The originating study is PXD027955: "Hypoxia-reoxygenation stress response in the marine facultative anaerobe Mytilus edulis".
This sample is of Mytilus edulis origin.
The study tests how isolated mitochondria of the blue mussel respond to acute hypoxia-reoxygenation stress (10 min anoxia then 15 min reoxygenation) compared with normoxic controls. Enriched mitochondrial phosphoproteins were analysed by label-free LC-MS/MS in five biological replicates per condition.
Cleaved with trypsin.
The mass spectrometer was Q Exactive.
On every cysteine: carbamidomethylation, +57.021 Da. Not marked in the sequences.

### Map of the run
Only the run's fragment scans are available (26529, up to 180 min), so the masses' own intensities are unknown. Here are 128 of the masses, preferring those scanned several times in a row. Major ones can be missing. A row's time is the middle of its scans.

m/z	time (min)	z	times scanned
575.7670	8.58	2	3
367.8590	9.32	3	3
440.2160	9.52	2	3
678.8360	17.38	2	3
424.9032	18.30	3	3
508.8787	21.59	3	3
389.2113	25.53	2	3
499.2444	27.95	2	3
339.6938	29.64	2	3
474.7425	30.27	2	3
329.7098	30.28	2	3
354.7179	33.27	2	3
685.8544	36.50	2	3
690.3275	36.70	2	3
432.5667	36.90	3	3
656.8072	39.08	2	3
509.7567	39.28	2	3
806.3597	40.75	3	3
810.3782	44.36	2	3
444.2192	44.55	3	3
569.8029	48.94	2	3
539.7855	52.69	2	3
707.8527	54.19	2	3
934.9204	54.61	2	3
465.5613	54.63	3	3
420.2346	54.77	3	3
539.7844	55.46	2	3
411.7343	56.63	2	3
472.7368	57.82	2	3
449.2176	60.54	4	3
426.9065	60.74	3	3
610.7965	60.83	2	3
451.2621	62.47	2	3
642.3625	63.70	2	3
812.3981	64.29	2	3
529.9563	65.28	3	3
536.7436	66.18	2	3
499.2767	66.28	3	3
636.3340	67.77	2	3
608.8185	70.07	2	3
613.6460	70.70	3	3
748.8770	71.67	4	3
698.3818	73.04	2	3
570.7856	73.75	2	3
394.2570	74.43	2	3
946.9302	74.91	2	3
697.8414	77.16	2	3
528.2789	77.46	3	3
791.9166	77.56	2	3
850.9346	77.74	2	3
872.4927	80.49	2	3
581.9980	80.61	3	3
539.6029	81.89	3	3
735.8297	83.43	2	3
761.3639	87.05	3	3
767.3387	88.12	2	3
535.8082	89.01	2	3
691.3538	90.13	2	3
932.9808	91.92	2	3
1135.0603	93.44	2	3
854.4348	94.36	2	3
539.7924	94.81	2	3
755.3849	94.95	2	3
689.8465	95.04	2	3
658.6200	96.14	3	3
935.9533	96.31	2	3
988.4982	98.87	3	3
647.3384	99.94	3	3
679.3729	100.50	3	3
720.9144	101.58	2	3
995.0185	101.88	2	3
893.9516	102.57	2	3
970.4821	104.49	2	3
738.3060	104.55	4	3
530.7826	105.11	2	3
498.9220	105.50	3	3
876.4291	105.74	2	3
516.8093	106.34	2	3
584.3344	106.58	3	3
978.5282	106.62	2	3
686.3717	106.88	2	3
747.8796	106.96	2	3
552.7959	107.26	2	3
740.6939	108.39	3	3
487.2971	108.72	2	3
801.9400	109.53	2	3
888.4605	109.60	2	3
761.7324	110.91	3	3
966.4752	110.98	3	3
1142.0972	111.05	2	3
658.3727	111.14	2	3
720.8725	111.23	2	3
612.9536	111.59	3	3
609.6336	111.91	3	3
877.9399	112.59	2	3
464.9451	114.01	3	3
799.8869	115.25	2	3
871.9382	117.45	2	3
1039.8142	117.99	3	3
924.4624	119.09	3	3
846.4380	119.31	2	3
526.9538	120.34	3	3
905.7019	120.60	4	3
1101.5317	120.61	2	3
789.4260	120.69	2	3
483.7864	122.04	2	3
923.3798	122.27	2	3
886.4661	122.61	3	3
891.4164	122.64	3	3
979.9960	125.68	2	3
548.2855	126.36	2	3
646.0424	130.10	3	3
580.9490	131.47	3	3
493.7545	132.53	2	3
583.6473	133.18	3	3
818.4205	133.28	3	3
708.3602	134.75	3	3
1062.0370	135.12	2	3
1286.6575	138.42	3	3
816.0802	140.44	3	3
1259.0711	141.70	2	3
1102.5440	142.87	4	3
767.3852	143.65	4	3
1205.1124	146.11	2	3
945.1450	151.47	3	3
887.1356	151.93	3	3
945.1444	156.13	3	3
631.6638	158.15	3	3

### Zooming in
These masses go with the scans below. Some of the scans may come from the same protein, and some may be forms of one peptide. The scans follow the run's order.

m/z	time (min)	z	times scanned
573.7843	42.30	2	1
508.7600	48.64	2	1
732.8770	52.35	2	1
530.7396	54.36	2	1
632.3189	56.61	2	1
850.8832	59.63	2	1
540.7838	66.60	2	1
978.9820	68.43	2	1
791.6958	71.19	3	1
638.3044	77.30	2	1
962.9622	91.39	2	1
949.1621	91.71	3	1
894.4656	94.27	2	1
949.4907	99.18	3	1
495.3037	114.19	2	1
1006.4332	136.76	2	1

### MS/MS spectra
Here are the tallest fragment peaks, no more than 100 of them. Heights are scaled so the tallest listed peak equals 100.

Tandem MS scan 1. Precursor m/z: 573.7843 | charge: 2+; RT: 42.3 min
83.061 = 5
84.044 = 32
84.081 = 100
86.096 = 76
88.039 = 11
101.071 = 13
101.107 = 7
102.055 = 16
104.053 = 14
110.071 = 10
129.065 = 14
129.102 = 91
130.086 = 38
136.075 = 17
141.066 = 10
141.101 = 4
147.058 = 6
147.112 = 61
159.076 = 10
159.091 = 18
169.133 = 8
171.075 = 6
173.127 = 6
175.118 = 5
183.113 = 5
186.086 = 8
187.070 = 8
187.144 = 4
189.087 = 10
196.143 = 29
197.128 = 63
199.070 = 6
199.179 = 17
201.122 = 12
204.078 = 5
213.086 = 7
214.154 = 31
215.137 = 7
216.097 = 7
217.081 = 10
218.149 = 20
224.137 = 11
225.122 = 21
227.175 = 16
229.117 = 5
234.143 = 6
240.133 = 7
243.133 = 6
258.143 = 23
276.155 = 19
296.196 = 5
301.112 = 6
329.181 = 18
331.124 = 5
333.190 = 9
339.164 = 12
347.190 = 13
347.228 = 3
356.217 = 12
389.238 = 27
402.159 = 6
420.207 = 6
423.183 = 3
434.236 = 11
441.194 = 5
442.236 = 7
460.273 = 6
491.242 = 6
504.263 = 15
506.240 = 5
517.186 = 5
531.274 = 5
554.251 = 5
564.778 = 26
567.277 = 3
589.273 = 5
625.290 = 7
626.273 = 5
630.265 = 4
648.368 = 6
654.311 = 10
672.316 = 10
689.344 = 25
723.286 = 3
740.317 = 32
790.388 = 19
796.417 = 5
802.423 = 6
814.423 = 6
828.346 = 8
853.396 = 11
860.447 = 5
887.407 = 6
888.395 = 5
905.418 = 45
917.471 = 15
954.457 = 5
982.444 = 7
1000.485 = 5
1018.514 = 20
Top candidate: QLDTNADLEK
How sure: 99%
Other possibilities: none close
Assignments: imm E-18 = 84.044, imm K-17 = 84.081, imm L/I = 86.096, imm D = 88.039, a1 = 101.071, imm K = 101.107, imm E = 102.055, y1-18 = 129.102, y1-17 = 130.086, y1 = 147.112, internal AD-28 = 159.076, internal NA = 186.086, internal AD = 187.070, internal DT-28 = 189.087, internal DT-18 = 199.070, internal LD-28 = 201.122, a2 = 214.154, internal LE-28 = 215.137, internal TN = 216.097, internal DT = 217.081, b2-18 = 224.137, b2-17 = 225.122, internal LD = 229.117, internal LE = 243.133, y2-18 = 258.143, y2 = 276.155, internal NAD = 301.112, a3 = 329.181, internal DTN = 331.124, b3-18 = 339.164, y3 = 389.238, internal DTNA = 402.159, b4-17 = 441.194, y4 = 504.263, b5-18 = 554.251, prec-18^2 = 564.778, b6-18 = 625.290, b6-17 = 626.273, y6-17 = 672.316, y6 = 689.344, b7-18 = 740.317, y7 = 790.388, b8-18 = 853.396, y8-18 = 887.407, y8-17 = 888.395, y8 = 905.418, b9-18 = 982.444, y9-18 = 1000.485
Probably mixed in: KTGPDTITWK (2+), giving y2 = 333.190, y3 = 434.236, y5 = 648.368, b8 = 814.423, y7 = 860.447, y8 = 917.471, y9 = 1018.514

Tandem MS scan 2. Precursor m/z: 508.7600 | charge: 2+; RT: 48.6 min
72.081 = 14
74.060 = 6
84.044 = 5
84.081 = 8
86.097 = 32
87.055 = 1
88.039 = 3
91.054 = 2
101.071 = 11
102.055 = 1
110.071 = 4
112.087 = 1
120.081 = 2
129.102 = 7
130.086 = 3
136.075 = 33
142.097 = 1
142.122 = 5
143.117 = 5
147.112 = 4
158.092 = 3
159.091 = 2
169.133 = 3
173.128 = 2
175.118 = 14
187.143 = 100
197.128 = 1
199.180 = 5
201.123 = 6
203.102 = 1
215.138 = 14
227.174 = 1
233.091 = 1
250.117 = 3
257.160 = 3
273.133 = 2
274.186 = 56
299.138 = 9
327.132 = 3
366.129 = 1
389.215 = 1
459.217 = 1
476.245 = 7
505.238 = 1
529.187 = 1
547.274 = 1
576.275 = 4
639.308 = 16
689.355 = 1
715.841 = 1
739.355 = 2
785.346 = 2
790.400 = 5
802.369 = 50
Top candidate: TIYYSDVR
How sure: 90%
Other possibilities: none close
Assignments: imm V = 72.081, a1 = 74.060, imm L/I = 86.097, imm D = 88.039, imm R-17 = 112.087, imm Y = 136.075, y1-17 = 158.092, y1 = 175.118, a2 = 187.143, b2-18 = 197.128, b2 = 215.138, y2-17 = 257.160, y2 = 274.186, internal YY-28 = 299.138, internal YY = 327.132, internal YSD = 366.129, y3 = 389.215, y4-17 = 459.217, y4 = 476.245, internal YYSD = 529.187, y5 = 639.308, y6-17 = 785.346, y6 = 802.369

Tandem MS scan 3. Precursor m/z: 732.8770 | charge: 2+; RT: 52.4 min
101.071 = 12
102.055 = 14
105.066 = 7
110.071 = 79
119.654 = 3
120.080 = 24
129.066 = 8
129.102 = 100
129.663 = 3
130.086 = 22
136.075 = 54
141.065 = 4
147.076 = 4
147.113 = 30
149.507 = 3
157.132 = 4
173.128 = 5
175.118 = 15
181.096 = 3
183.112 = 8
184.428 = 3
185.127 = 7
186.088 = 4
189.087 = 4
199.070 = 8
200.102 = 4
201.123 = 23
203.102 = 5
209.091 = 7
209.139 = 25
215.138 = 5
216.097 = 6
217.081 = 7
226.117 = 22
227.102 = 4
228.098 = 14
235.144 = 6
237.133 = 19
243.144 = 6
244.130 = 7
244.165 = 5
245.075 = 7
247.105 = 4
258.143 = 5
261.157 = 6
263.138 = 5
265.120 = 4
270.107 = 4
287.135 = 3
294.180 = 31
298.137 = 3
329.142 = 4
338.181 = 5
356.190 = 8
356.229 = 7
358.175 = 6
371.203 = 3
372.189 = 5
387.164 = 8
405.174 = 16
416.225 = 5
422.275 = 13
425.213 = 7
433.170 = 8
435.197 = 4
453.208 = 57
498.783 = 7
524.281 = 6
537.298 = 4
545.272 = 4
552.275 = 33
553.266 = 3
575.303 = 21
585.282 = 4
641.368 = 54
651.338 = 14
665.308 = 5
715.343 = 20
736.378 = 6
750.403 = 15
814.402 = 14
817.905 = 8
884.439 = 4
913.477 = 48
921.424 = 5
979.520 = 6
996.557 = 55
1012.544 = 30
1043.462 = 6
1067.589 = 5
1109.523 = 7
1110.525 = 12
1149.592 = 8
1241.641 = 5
Top candidate: DTVHVYVNDKFK
How sure: 99%
Other possibilities: none close
Assignments: imm H = 110.071, imm F = 120.080, y1-18 = 129.102, y1-17 = 130.086, imm Y = 136.075, y1 = 147.113, internal TV-28 = 173.128, internal TV-18 = 183.112, a2 = 189.087, b2-18 = 199.070, internal TV = 201.123, internal VH-28 = 209.139, b2 = 217.081, internal VY-28 = 235.144, internal VH = 237.133, internal DK = 244.130, internal VY = 263.138, y2 = 294.180, b3-18 = 298.137, internal VND = 329.142, internal TVH = 338.181, b6^2 = 358.175, y3 = 422.275, a4 = 425.213, b4-18 = 435.197, b4 = 453.208, a5 = 524.281, y4 = 537.298, b5 = 552.275, y9^2 = 575.303, y5 = 651.338, b6 = 715.343, y6 = 750.403, b7 = 814.402, y7 = 913.477, y8 = 1012.544, b9 = 1043.462, y9 = 1149.592

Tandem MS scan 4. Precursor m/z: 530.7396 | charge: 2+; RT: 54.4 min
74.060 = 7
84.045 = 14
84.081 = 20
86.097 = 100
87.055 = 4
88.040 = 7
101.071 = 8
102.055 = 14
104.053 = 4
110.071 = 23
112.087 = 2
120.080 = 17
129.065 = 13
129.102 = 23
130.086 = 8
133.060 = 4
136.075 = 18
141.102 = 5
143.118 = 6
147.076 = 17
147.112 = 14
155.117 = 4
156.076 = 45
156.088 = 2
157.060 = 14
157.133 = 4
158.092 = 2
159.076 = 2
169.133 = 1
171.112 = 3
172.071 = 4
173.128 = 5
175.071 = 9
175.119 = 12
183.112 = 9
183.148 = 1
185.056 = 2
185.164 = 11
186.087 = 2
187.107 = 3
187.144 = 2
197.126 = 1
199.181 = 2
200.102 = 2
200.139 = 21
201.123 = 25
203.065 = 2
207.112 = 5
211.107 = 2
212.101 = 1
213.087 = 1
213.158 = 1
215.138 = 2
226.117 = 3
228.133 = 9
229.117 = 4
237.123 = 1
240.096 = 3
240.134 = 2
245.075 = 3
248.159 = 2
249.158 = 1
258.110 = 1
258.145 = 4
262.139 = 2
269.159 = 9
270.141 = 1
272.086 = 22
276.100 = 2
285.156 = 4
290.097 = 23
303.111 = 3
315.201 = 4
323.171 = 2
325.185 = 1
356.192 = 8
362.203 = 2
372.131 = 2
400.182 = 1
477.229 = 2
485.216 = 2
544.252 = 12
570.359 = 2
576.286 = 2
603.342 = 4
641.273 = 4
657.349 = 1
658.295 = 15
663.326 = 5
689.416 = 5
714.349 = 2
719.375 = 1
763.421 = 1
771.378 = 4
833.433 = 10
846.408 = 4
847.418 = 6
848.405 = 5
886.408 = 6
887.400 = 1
Top candidate: SSDINGMSLH
How sure: 99%
Other possibilities: none close
Assignments: imm L/I = 86.097, imm N = 87.055, imm D = 88.040, imm M = 104.053, imm H = 110.071, a2 = 147.076, y1 = 156.076, b2-18 = 157.060, internal NG = 172.071, internal SL-28 = 173.128, b2 = 175.071, internal SL-18 = 183.112, internal SD-18 = 185.056, internal IN-28 = 200.139, internal SL = 201.123, internal SD = 203.065, internal IN = 228.133, internal DI = 229.117, y2 = 269.159, b3-18 = 272.086, internal GMS = 276.100, internal ING = 285.156, b3 = 290.097, internal NGM = 303.111, y3 = 356.192, internal DING = 400.182, y5 = 544.252, y6-17 = 641.273, y6 = 658.295, y7 = 771.378, y8 = 886.408

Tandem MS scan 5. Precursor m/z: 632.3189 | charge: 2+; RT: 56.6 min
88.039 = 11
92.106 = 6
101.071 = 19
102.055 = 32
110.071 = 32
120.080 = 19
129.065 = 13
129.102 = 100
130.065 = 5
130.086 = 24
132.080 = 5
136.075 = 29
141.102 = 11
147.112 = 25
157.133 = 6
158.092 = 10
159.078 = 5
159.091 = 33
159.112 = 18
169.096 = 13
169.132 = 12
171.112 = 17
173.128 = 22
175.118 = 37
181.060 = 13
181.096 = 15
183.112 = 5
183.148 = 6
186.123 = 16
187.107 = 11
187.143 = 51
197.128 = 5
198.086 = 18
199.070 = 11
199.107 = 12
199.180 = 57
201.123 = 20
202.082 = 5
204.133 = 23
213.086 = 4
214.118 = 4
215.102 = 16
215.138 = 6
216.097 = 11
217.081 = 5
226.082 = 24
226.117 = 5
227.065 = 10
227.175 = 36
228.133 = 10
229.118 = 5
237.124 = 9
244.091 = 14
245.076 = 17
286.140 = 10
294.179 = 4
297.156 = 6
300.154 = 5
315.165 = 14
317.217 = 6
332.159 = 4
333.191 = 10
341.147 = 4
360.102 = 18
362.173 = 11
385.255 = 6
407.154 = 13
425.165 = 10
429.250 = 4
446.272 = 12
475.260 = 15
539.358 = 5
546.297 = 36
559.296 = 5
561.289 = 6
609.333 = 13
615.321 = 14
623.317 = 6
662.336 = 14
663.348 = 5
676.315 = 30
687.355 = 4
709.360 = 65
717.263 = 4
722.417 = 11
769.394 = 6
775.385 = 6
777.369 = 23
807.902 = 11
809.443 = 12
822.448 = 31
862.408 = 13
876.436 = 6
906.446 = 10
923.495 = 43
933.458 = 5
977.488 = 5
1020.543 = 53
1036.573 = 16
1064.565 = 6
Top candidate: QDPTLYASNVR
How sure: 99%
Other possibilities: none close
Assignments: imm D = 88.039, a1 = 101.071, imm Y = 136.075, y1-17 = 158.092, y1 = 175.118, a2 = 216.097, b2-18 = 226.082, b2-17 = 227.065, b2 = 244.091, b3 = 341.147, b4-17 = 425.165, y4 = 475.260, y5 = 546.297, prec-18^2 = 623.317, y6 = 709.360, y7 = 822.448, y8 = 923.495, y9 = 1020.543

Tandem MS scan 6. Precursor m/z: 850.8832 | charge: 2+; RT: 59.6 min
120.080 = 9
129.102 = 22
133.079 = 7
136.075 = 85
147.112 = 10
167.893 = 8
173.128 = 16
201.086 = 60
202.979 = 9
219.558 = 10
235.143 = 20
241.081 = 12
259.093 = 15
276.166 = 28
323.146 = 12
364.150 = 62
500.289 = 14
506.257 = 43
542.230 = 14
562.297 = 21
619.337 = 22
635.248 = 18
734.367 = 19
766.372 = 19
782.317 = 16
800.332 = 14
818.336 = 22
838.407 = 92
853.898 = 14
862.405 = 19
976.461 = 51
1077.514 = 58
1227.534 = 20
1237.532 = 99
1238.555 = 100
Top candidate: AEYVCTNQDITETR with an M+1 precursor
How sure: 99%
Other possibilities: none close
Assignments: imm Y = 136.075, b2 = 201.086, y2 = 276.166, b3 = 364.150, y4 = 506.257, y5 = 619.337, y6 = 734.367, y8 = 976.461, y9 = 1077.514, y10 = 1237.532

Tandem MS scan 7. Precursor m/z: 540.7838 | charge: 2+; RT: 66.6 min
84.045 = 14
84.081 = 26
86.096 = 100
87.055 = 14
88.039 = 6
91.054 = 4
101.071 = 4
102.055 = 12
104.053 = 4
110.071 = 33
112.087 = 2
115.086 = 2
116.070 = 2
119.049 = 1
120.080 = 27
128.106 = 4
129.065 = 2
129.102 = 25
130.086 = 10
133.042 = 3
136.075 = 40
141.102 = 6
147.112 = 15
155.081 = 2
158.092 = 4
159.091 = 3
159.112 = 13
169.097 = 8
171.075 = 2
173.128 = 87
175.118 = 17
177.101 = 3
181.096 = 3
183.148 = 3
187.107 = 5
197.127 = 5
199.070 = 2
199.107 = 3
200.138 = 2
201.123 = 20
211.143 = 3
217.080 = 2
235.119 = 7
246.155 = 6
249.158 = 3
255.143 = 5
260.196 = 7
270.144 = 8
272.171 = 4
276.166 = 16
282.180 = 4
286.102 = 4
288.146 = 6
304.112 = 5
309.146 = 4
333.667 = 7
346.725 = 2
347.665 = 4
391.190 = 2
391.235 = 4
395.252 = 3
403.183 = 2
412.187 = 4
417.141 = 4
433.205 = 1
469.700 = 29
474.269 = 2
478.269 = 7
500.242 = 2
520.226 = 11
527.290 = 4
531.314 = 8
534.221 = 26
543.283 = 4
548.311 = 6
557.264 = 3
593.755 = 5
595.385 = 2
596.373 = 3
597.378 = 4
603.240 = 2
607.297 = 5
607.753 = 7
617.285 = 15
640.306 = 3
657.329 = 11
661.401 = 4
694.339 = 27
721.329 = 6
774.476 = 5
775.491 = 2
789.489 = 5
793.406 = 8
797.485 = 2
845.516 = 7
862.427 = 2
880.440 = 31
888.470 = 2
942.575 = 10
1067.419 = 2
Top candidate: SLSVSESMLK
How sure: 99%
Other possibilities: none close
Assignments: imm E-18 = 84.045, imm K-17 = 84.081, imm L/I = 86.096, imm E = 102.055, imm M = 104.053, y1-18 = 129.102, y1-17 = 130.086, y1 = 147.112, a2 = 173.128, b2 = 201.123, y2 = 260.196, b3-18 = 270.144, internal SES-18 = 286.102, internal SES = 304.112, y3 = 391.235, internal SVSE = 403.183, y4 = 478.269, y6 = 694.339, y7 = 793.406, y8-18 = 862.427, y8 = 880.440

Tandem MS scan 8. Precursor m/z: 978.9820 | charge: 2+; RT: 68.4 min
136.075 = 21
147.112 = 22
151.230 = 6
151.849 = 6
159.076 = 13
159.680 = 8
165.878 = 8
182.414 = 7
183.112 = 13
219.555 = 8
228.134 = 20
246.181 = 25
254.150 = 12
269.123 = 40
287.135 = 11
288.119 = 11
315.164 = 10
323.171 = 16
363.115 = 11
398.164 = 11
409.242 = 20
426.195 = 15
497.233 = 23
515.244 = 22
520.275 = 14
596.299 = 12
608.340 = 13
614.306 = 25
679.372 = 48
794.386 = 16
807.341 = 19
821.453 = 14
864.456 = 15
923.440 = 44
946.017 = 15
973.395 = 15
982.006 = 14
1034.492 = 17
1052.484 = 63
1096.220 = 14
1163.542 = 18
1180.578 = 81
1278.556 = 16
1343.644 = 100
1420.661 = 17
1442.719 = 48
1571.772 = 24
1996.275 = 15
Top candidate: GAVSAEVYKEEDAAQYVK
How sure: 99%
Other possibilities: none close
Assignments: imm Y = 136.075, y1 = 147.112, internal SA = 159.076, b3 = 228.134, y2 = 246.181, internal SAE = 288.119, b4 = 315.164, y3 = 409.242, b6-18 = 497.233, b6 = 515.244, y4-17 = 520.275, b7-18 = 596.299, y5 = 608.340, b7 = 614.306, y6 = 679.372, y8 = 923.440, y9-18 = 1034.492, y9 = 1052.484, b11 = 1163.542, y10 = 1180.578, y11 = 1343.644, b14 = 1420.661, y12 = 1442.719, y13 = 1571.772

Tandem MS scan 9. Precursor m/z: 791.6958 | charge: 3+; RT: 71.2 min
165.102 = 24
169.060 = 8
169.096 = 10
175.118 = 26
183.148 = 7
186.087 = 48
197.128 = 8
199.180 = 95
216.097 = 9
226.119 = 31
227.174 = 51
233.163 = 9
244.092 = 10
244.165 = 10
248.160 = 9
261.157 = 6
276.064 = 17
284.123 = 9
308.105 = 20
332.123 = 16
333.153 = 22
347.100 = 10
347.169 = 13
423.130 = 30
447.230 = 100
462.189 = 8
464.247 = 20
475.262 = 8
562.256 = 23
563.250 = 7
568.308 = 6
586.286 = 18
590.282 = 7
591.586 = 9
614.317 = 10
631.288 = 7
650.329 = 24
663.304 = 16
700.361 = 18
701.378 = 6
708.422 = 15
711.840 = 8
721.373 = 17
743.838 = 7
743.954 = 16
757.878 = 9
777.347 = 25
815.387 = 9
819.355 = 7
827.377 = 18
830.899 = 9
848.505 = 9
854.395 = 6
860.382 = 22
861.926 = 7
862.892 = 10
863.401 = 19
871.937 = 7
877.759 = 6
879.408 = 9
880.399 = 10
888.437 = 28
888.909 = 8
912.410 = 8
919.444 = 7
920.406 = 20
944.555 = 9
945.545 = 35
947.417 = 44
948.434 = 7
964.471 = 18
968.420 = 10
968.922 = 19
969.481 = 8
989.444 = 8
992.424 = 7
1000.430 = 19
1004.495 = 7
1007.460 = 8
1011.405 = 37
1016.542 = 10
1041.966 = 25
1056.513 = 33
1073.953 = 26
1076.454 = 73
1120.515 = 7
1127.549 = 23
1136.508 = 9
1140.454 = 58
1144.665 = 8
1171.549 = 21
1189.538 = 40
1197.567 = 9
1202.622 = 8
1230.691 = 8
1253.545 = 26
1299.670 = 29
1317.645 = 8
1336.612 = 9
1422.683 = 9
Top candidate: LIFCDAGTNKIESM(ox)NTDGSQR
How sure: 99%
Other possibilities: none close
Assignments: y1 = 175.118, a2 = 199.180, b2 = 227.174, internal DAG = 244.092, internal CDA = 347.100, internal FCD = 423.130, y4 = 447.230, y5 = 562.256, b5-18 = 631.288, y6 = 663.304, b7 = 777.347, y15^2 = 827.377, y16-64^2 = 830.899, y8-64 = 860.382, y16^2 = 862.892, y16^2 13C = 863.401, y17^2 = 920.406, y9-64 = 947.417, y18-64^2 = 968.420, y18-64^2 13C = 968.922, y18^2 = 1000.430, y9 = 1011.405, y19^2 = 1073.953, y10-64 = 1076.454, y10 = 1140.454, y11-64 = 1189.538, y11 = 1253.545

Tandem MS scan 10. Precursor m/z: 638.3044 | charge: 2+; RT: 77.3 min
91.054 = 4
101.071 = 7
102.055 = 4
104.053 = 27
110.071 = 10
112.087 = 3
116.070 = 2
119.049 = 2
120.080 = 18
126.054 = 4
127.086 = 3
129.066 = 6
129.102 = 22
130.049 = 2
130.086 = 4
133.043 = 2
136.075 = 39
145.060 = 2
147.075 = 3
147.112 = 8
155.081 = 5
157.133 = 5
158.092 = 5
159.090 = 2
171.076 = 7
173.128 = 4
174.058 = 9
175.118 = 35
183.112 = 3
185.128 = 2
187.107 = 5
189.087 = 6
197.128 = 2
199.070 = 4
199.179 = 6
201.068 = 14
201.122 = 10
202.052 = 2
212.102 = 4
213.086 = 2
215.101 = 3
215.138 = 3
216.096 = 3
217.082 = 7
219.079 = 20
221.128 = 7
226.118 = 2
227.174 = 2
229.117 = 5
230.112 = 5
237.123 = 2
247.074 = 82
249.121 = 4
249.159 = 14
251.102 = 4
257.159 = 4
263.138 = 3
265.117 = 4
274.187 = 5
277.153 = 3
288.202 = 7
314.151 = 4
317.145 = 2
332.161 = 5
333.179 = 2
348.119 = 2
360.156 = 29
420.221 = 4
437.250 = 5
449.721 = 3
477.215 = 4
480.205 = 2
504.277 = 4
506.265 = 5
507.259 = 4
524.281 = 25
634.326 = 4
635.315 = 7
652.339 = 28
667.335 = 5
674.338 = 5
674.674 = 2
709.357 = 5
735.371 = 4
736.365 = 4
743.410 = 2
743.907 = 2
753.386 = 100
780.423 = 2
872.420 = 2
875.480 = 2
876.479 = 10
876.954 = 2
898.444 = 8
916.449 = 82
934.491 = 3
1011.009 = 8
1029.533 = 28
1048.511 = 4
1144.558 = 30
Top candidate: MDLYTQSYVR
How sure: 99%
Other possibilities: none close
Assignments: imm Q = 101.071, imm M = 104.053, imm R-17 = 112.087, imm Y = 136.075, y1-17 = 158.092, y1 = 175.118, internal DL-28 = 201.122, internal TQ-18 = 212.102, internal QS = 216.096, a2 = 219.079, internal DL = 229.117, internal TQ = 230.112, internal YT-28 = 237.123, b2 = 247.074, internal LY-28 = 249.159, internal SY = 251.102, y2-17 = 257.159, internal YV = 263.138, internal YT = 265.117, y2 = 274.187, internal LY = 277.153, internal TQS = 317.145, a3 = 332.161, b3 = 360.156, y3-17 = 420.221, y3 = 437.250, y7-18^2 = 449.721, internal YTQS = 480.205, y4-18 = 506.265, y4-17 = 507.259, y4 = 524.281, y5-18 = 634.326, y5-17 = 635.315, y5 = 652.339, y6-18 = 735.371, y6-17 = 736.365, y6 = 753.386, y7-18 = 898.444, y7 = 916.449, y8 = 1029.533, y9 = 1144.558

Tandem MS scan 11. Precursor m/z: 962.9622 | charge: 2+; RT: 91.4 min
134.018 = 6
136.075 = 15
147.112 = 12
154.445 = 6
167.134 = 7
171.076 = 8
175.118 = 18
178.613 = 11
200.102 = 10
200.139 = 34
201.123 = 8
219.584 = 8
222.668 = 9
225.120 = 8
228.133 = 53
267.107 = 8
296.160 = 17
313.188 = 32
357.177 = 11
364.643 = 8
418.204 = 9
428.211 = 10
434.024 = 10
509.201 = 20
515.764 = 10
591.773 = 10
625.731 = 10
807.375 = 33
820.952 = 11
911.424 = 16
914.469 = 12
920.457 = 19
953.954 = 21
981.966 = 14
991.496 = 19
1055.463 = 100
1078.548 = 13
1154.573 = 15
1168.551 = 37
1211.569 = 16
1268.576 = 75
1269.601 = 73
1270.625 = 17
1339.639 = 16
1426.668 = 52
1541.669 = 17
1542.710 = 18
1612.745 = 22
Top candidate: QALADSAGGYAINFQQDR
How sure: 99%
Other possibilities: none close
Assignments: imm Y = 136.075, y1 = 175.118, b2 = 200.102, b3-17 = 296.160, b3 = 313.188, y3 = 418.204, y6 = 807.375, y7 = 920.457, prec-18^2 = 953.954, y8 = 991.496, y9 = 1154.573, y10 = 1211.569, y12 = 1339.639, y13 = 1426.668, y14 = 1541.669, y15 = 1612.745

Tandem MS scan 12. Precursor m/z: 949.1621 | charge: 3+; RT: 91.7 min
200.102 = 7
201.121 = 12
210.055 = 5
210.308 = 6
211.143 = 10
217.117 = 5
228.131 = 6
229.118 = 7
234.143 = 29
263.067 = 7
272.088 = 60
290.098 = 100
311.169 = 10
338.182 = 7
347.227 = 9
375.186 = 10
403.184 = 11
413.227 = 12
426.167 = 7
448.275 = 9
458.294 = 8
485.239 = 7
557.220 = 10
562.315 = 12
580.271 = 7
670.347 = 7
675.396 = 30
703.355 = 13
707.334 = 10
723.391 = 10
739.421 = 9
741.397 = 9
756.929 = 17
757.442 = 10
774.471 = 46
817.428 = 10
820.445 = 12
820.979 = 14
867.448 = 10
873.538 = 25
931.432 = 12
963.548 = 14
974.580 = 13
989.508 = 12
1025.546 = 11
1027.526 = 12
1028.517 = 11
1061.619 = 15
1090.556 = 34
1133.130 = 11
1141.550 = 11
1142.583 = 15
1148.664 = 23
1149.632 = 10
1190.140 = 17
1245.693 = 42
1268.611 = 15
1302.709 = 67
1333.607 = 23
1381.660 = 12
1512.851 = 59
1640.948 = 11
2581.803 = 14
Top candidate: SSDINGM(ox)SLHFKPIGPSSTVVLNTLSK
How sure: 99%
Other possibilities: none close
Assignments: internal SL = 201.121, internal PI = 211.143, y2-17 = 217.117, internal IN = 228.131, internal DI = 229.118, y2 = 234.143, b3-18 = 272.088, b3 = 290.098, internal SLH = 338.182, y3 = 347.227, a4 = 375.186, b4 = 403.184, internal HFK = 413.227, y4 = 448.275, b6-17 = 557.220, y5 = 562.315, y6 = 675.396, b13-17^2 = 707.334, y15^2 = 756.929, y7-17 = 757.442, y7 = 774.471, y16^2 = 820.979, y8 = 873.538, y9 = 974.580, y10 = 1061.619, b22^2 = 1142.583, y11 = 1148.664, y12 = 1245.693, y13 = 1302.709, b12 = 1333.607, y15 = 1512.851, y16 = 1640.948

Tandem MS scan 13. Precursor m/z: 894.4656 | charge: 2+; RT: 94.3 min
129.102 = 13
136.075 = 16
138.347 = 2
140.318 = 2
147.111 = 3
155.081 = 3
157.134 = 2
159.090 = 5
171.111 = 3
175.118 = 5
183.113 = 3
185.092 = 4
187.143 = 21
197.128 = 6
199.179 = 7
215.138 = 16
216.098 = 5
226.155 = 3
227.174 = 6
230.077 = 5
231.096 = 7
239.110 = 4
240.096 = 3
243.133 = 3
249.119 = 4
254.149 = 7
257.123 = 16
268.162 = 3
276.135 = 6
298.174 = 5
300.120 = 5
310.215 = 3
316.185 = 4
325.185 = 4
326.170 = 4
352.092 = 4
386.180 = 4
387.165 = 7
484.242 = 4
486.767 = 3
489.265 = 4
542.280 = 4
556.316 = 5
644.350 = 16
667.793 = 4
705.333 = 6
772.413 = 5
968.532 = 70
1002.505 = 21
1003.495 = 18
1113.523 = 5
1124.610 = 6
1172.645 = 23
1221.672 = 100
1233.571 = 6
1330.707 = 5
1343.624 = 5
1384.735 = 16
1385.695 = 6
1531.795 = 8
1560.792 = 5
Top candidate: QGAFYPGVPVQPVCIR
How sure: 99%
Other possibilities: none close
Assignments: imm Y = 136.075, internal PG = 155.081, y1 = 175.118, internal VP = 197.128, b3-18 = 239.110, b3-17 = 240.096, internal PGV = 254.149, b3 = 257.123, internal GAF = 276.135, internal PVQ = 325.185, b4-18 = 386.180, b4-17 = 387.165, y5 = 644.350, y6 = 772.413, y8 = 968.532, y10 = 1124.610, y11 = 1221.672, y12 = 1384.735, y13 = 1531.795

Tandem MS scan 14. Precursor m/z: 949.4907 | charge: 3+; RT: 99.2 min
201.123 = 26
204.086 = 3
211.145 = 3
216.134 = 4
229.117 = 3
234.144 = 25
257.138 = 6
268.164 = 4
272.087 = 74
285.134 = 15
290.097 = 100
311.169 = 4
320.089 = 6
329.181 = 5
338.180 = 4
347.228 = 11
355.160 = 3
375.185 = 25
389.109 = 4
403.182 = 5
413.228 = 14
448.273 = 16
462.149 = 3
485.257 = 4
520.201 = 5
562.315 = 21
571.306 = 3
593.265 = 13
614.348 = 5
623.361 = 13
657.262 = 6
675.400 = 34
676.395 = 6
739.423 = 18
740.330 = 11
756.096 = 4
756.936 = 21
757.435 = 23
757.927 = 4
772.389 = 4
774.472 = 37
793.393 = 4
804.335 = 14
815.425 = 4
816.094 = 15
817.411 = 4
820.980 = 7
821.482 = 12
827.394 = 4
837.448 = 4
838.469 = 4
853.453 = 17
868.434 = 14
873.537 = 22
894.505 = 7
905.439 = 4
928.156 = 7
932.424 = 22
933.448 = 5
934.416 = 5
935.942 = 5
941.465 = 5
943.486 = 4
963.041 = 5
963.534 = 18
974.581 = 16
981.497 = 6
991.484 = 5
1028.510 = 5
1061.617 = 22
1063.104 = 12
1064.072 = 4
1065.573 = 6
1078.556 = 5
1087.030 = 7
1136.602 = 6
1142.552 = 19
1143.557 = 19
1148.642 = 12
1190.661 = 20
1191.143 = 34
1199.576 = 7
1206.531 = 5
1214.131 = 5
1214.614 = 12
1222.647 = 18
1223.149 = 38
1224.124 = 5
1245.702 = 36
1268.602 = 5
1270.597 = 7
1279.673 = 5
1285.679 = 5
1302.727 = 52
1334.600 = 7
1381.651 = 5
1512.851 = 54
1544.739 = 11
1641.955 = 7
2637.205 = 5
Compared with scan 12, the neutral mass is about 0.99 Da heavier. Shared peaks include that scan's y9, y10, y11, y12, y13, y15, y15^2 and y16^2. Shifted by that mass: that scan's b12 to 1334.600.
Top candidate: SSDIN(deam)GM(ox)SLHFKPIGPSSTVVLNTLSK
How sure: 95%
Other possibilities: none close
Assignments: internal SL = 201.123, internal PI = 211.145, y2-18 = 216.134, internal DI = 229.117, y2 = 234.144, internal HF-28 = 257.138, internal PIG = 268.164, b3-18 = 272.087, internal HF = 285.134, b3 = 290.097, internal LNT-18 = 311.169, internal N(deam)GM(ox) = 320.089, internal LNT = 329.181, internal SLH = 338.180, y3 = 347.228, a4 = 375.185, b4 = 403.182, internal HFK = 413.228, y4 = 448.273, y5 = 562.315, internal PSSTVV = 571.306, y12-18^2 = 614.348, y12^2 = 623.361, y6 = 675.400, y15^2 = 756.936, y7-17 = 757.435, y7 = 774.472, y16^2 = 820.980, y16^2 13C = 821.482, y8 = 873.537, y17^2 = 894.505, prec-64^3 = 928.156, prec-18^3 = 943.486, y18^2 = 963.041, y9 = 974.581, y10 = 1061.617, y20^2 = 1063.104, y21^2 = 1136.602, y11 = 1148.642, b11 = 1206.531, y23-17^2 = 1214.131, y23^2 = 1222.647, y23^2 13C = 1223.149, y12 = 1245.702, b12-64 = 1270.597, y13-17 = 1285.679, y13 = 1302.727, b12 = 1334.600, y15 = 1512.851, b14 = 1544.739

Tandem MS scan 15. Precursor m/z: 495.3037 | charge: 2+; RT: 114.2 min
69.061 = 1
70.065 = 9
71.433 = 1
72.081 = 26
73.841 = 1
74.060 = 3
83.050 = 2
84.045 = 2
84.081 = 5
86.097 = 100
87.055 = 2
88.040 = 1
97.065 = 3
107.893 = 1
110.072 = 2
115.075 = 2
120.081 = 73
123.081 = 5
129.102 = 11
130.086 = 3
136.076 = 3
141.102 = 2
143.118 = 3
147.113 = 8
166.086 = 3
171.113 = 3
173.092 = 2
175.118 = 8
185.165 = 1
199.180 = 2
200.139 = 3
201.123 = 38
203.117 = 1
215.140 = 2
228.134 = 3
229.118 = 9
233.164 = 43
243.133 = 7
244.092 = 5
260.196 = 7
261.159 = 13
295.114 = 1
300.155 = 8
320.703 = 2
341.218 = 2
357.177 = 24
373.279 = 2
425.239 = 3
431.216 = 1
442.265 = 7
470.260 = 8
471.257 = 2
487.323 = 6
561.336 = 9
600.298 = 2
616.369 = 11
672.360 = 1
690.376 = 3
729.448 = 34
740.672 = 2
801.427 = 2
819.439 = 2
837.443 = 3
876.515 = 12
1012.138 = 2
Top candidate: LFLENILK
How sure: 99%
Other possibilities: none close
Assignments: imm E-18 = 84.045, imm K-17 = 84.081, imm L/I = 86.097, imm N = 87.055, imm F = 120.081, y1-18 = 129.102, y1-17 = 130.086, y1 = 147.113, internal NI-28 = 200.139, internal LE-28 = 215.140, internal NI = 228.134, a2 = 233.164, internal LE = 243.133, internal EN = 244.092, y2 = 260.196, b2 = 261.159, internal NIL = 341.218, internal LEN = 357.177, y3 = 373.279, internal LENI = 470.260, y4 = 487.323, b5-17 = 600.298, y5 = 616.369, y6 = 729.448, y7 = 876.515

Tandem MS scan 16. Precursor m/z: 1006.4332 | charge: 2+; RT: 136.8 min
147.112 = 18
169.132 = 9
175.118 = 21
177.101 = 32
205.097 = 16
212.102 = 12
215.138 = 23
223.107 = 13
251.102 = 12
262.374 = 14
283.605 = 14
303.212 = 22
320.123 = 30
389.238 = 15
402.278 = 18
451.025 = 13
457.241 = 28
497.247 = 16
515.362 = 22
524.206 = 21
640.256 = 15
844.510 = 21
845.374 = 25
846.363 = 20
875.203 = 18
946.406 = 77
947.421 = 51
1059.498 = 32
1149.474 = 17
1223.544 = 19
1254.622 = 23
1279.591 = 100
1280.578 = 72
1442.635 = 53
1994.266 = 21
Top candidate: GFDSYYGYLTGSEDYFK
How sure: 99%
Other possibilities: none close
Assignments: y1 = 147.112, a2 = 177.101, b2 = 205.097, internal LT = 215.138, internal SY-28 = 223.107, internal SY = 251.102, b3 = 320.123, y3 = 457.241, y7 = 845.374, y8 = 946.406, y9 = 1059.498, b10-18 = 1149.474, y11 = 1279.591, y12 = 1442.635

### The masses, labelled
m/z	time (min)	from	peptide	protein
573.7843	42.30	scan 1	QLDTNADLEK	LRP5_6 (A0A8S3TL55)
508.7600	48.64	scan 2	TIYYSDVR	LRP5_6 (A0A8S3TL55)
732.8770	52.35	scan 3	DTVHVYVNDKFK	Galectin (A0A8S3RA59)
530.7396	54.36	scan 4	SSDINGMSLH	Galectin (A0A8S3RA59)
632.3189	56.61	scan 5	QDPTLYASNVR	Sulfhydryl light chain (A0A8S3PY01)
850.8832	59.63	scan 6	AEYVCTNQDITETR with an M+1 precursor	Galectin (A0A8S3RA59)
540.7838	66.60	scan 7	SLSVSESMLK	O-acyltransferase (A0A8S3RTR6)
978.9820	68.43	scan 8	GAVSAEVYKEEDAAQYVK	PRKAR (A0A8S3SAD6)
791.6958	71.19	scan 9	LIFCDAGTNKIESM(ox)NTDGSQR	a variant or close relative of LRP5_6 (A0A8S3TL55)
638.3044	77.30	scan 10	MDLYTQSYVR	LRP5_6 (A0A8S3TL55)
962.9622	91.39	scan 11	QALADSAGGYAINFQQDR	Galectin (A0A8S3RA59)
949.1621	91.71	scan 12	SSDINGM(ox)SLHFKPIGPSSTVVLNTLSK	Galectin (A0A8S3RA59)
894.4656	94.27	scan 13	QGAFYPGVPVQPVCIR	Sulfhydryl light chain (A0A8S3PY01)
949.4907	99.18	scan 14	SSDIN(deam)GM(ox)SLHFKPIGPSSTVVLNTLSK	Galectin (A0A8S3RA59)
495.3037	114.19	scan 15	LFLENILK	O-acyltransferase (A0A8S3RTR6)
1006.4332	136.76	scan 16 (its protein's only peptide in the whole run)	GFDSYYGYLTGSEDYFK	ARSB (A0A8S3RC58) (rests on one peptide)

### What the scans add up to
- Scans 1, 2, 9 and 10: 4 peptides of LRP5_6 (MEDL_45091, A0A8S3TL55) or of its close relatives.
- Scans 3, 4, 6, 11, 12 and 14: 5 peptides of Galectin (MEDL_20561, A0A8S3RA59). These scans cover residues 57-101 and 134-159 of its 172 residues.
- Scans 5 and 13: 2 peptides of Sulfhydryl light chain (MEDL_3113, A0A8S3PY01). These scans cover residues 199-214 and 262-272 of its 487 residues.
- Scans 7 and 15: 2 peptides of O-acyltransferase (MEDL_22412, A0A8S3RTR6). These scans cover residues 148-155 and 277-286 of its 542 residues.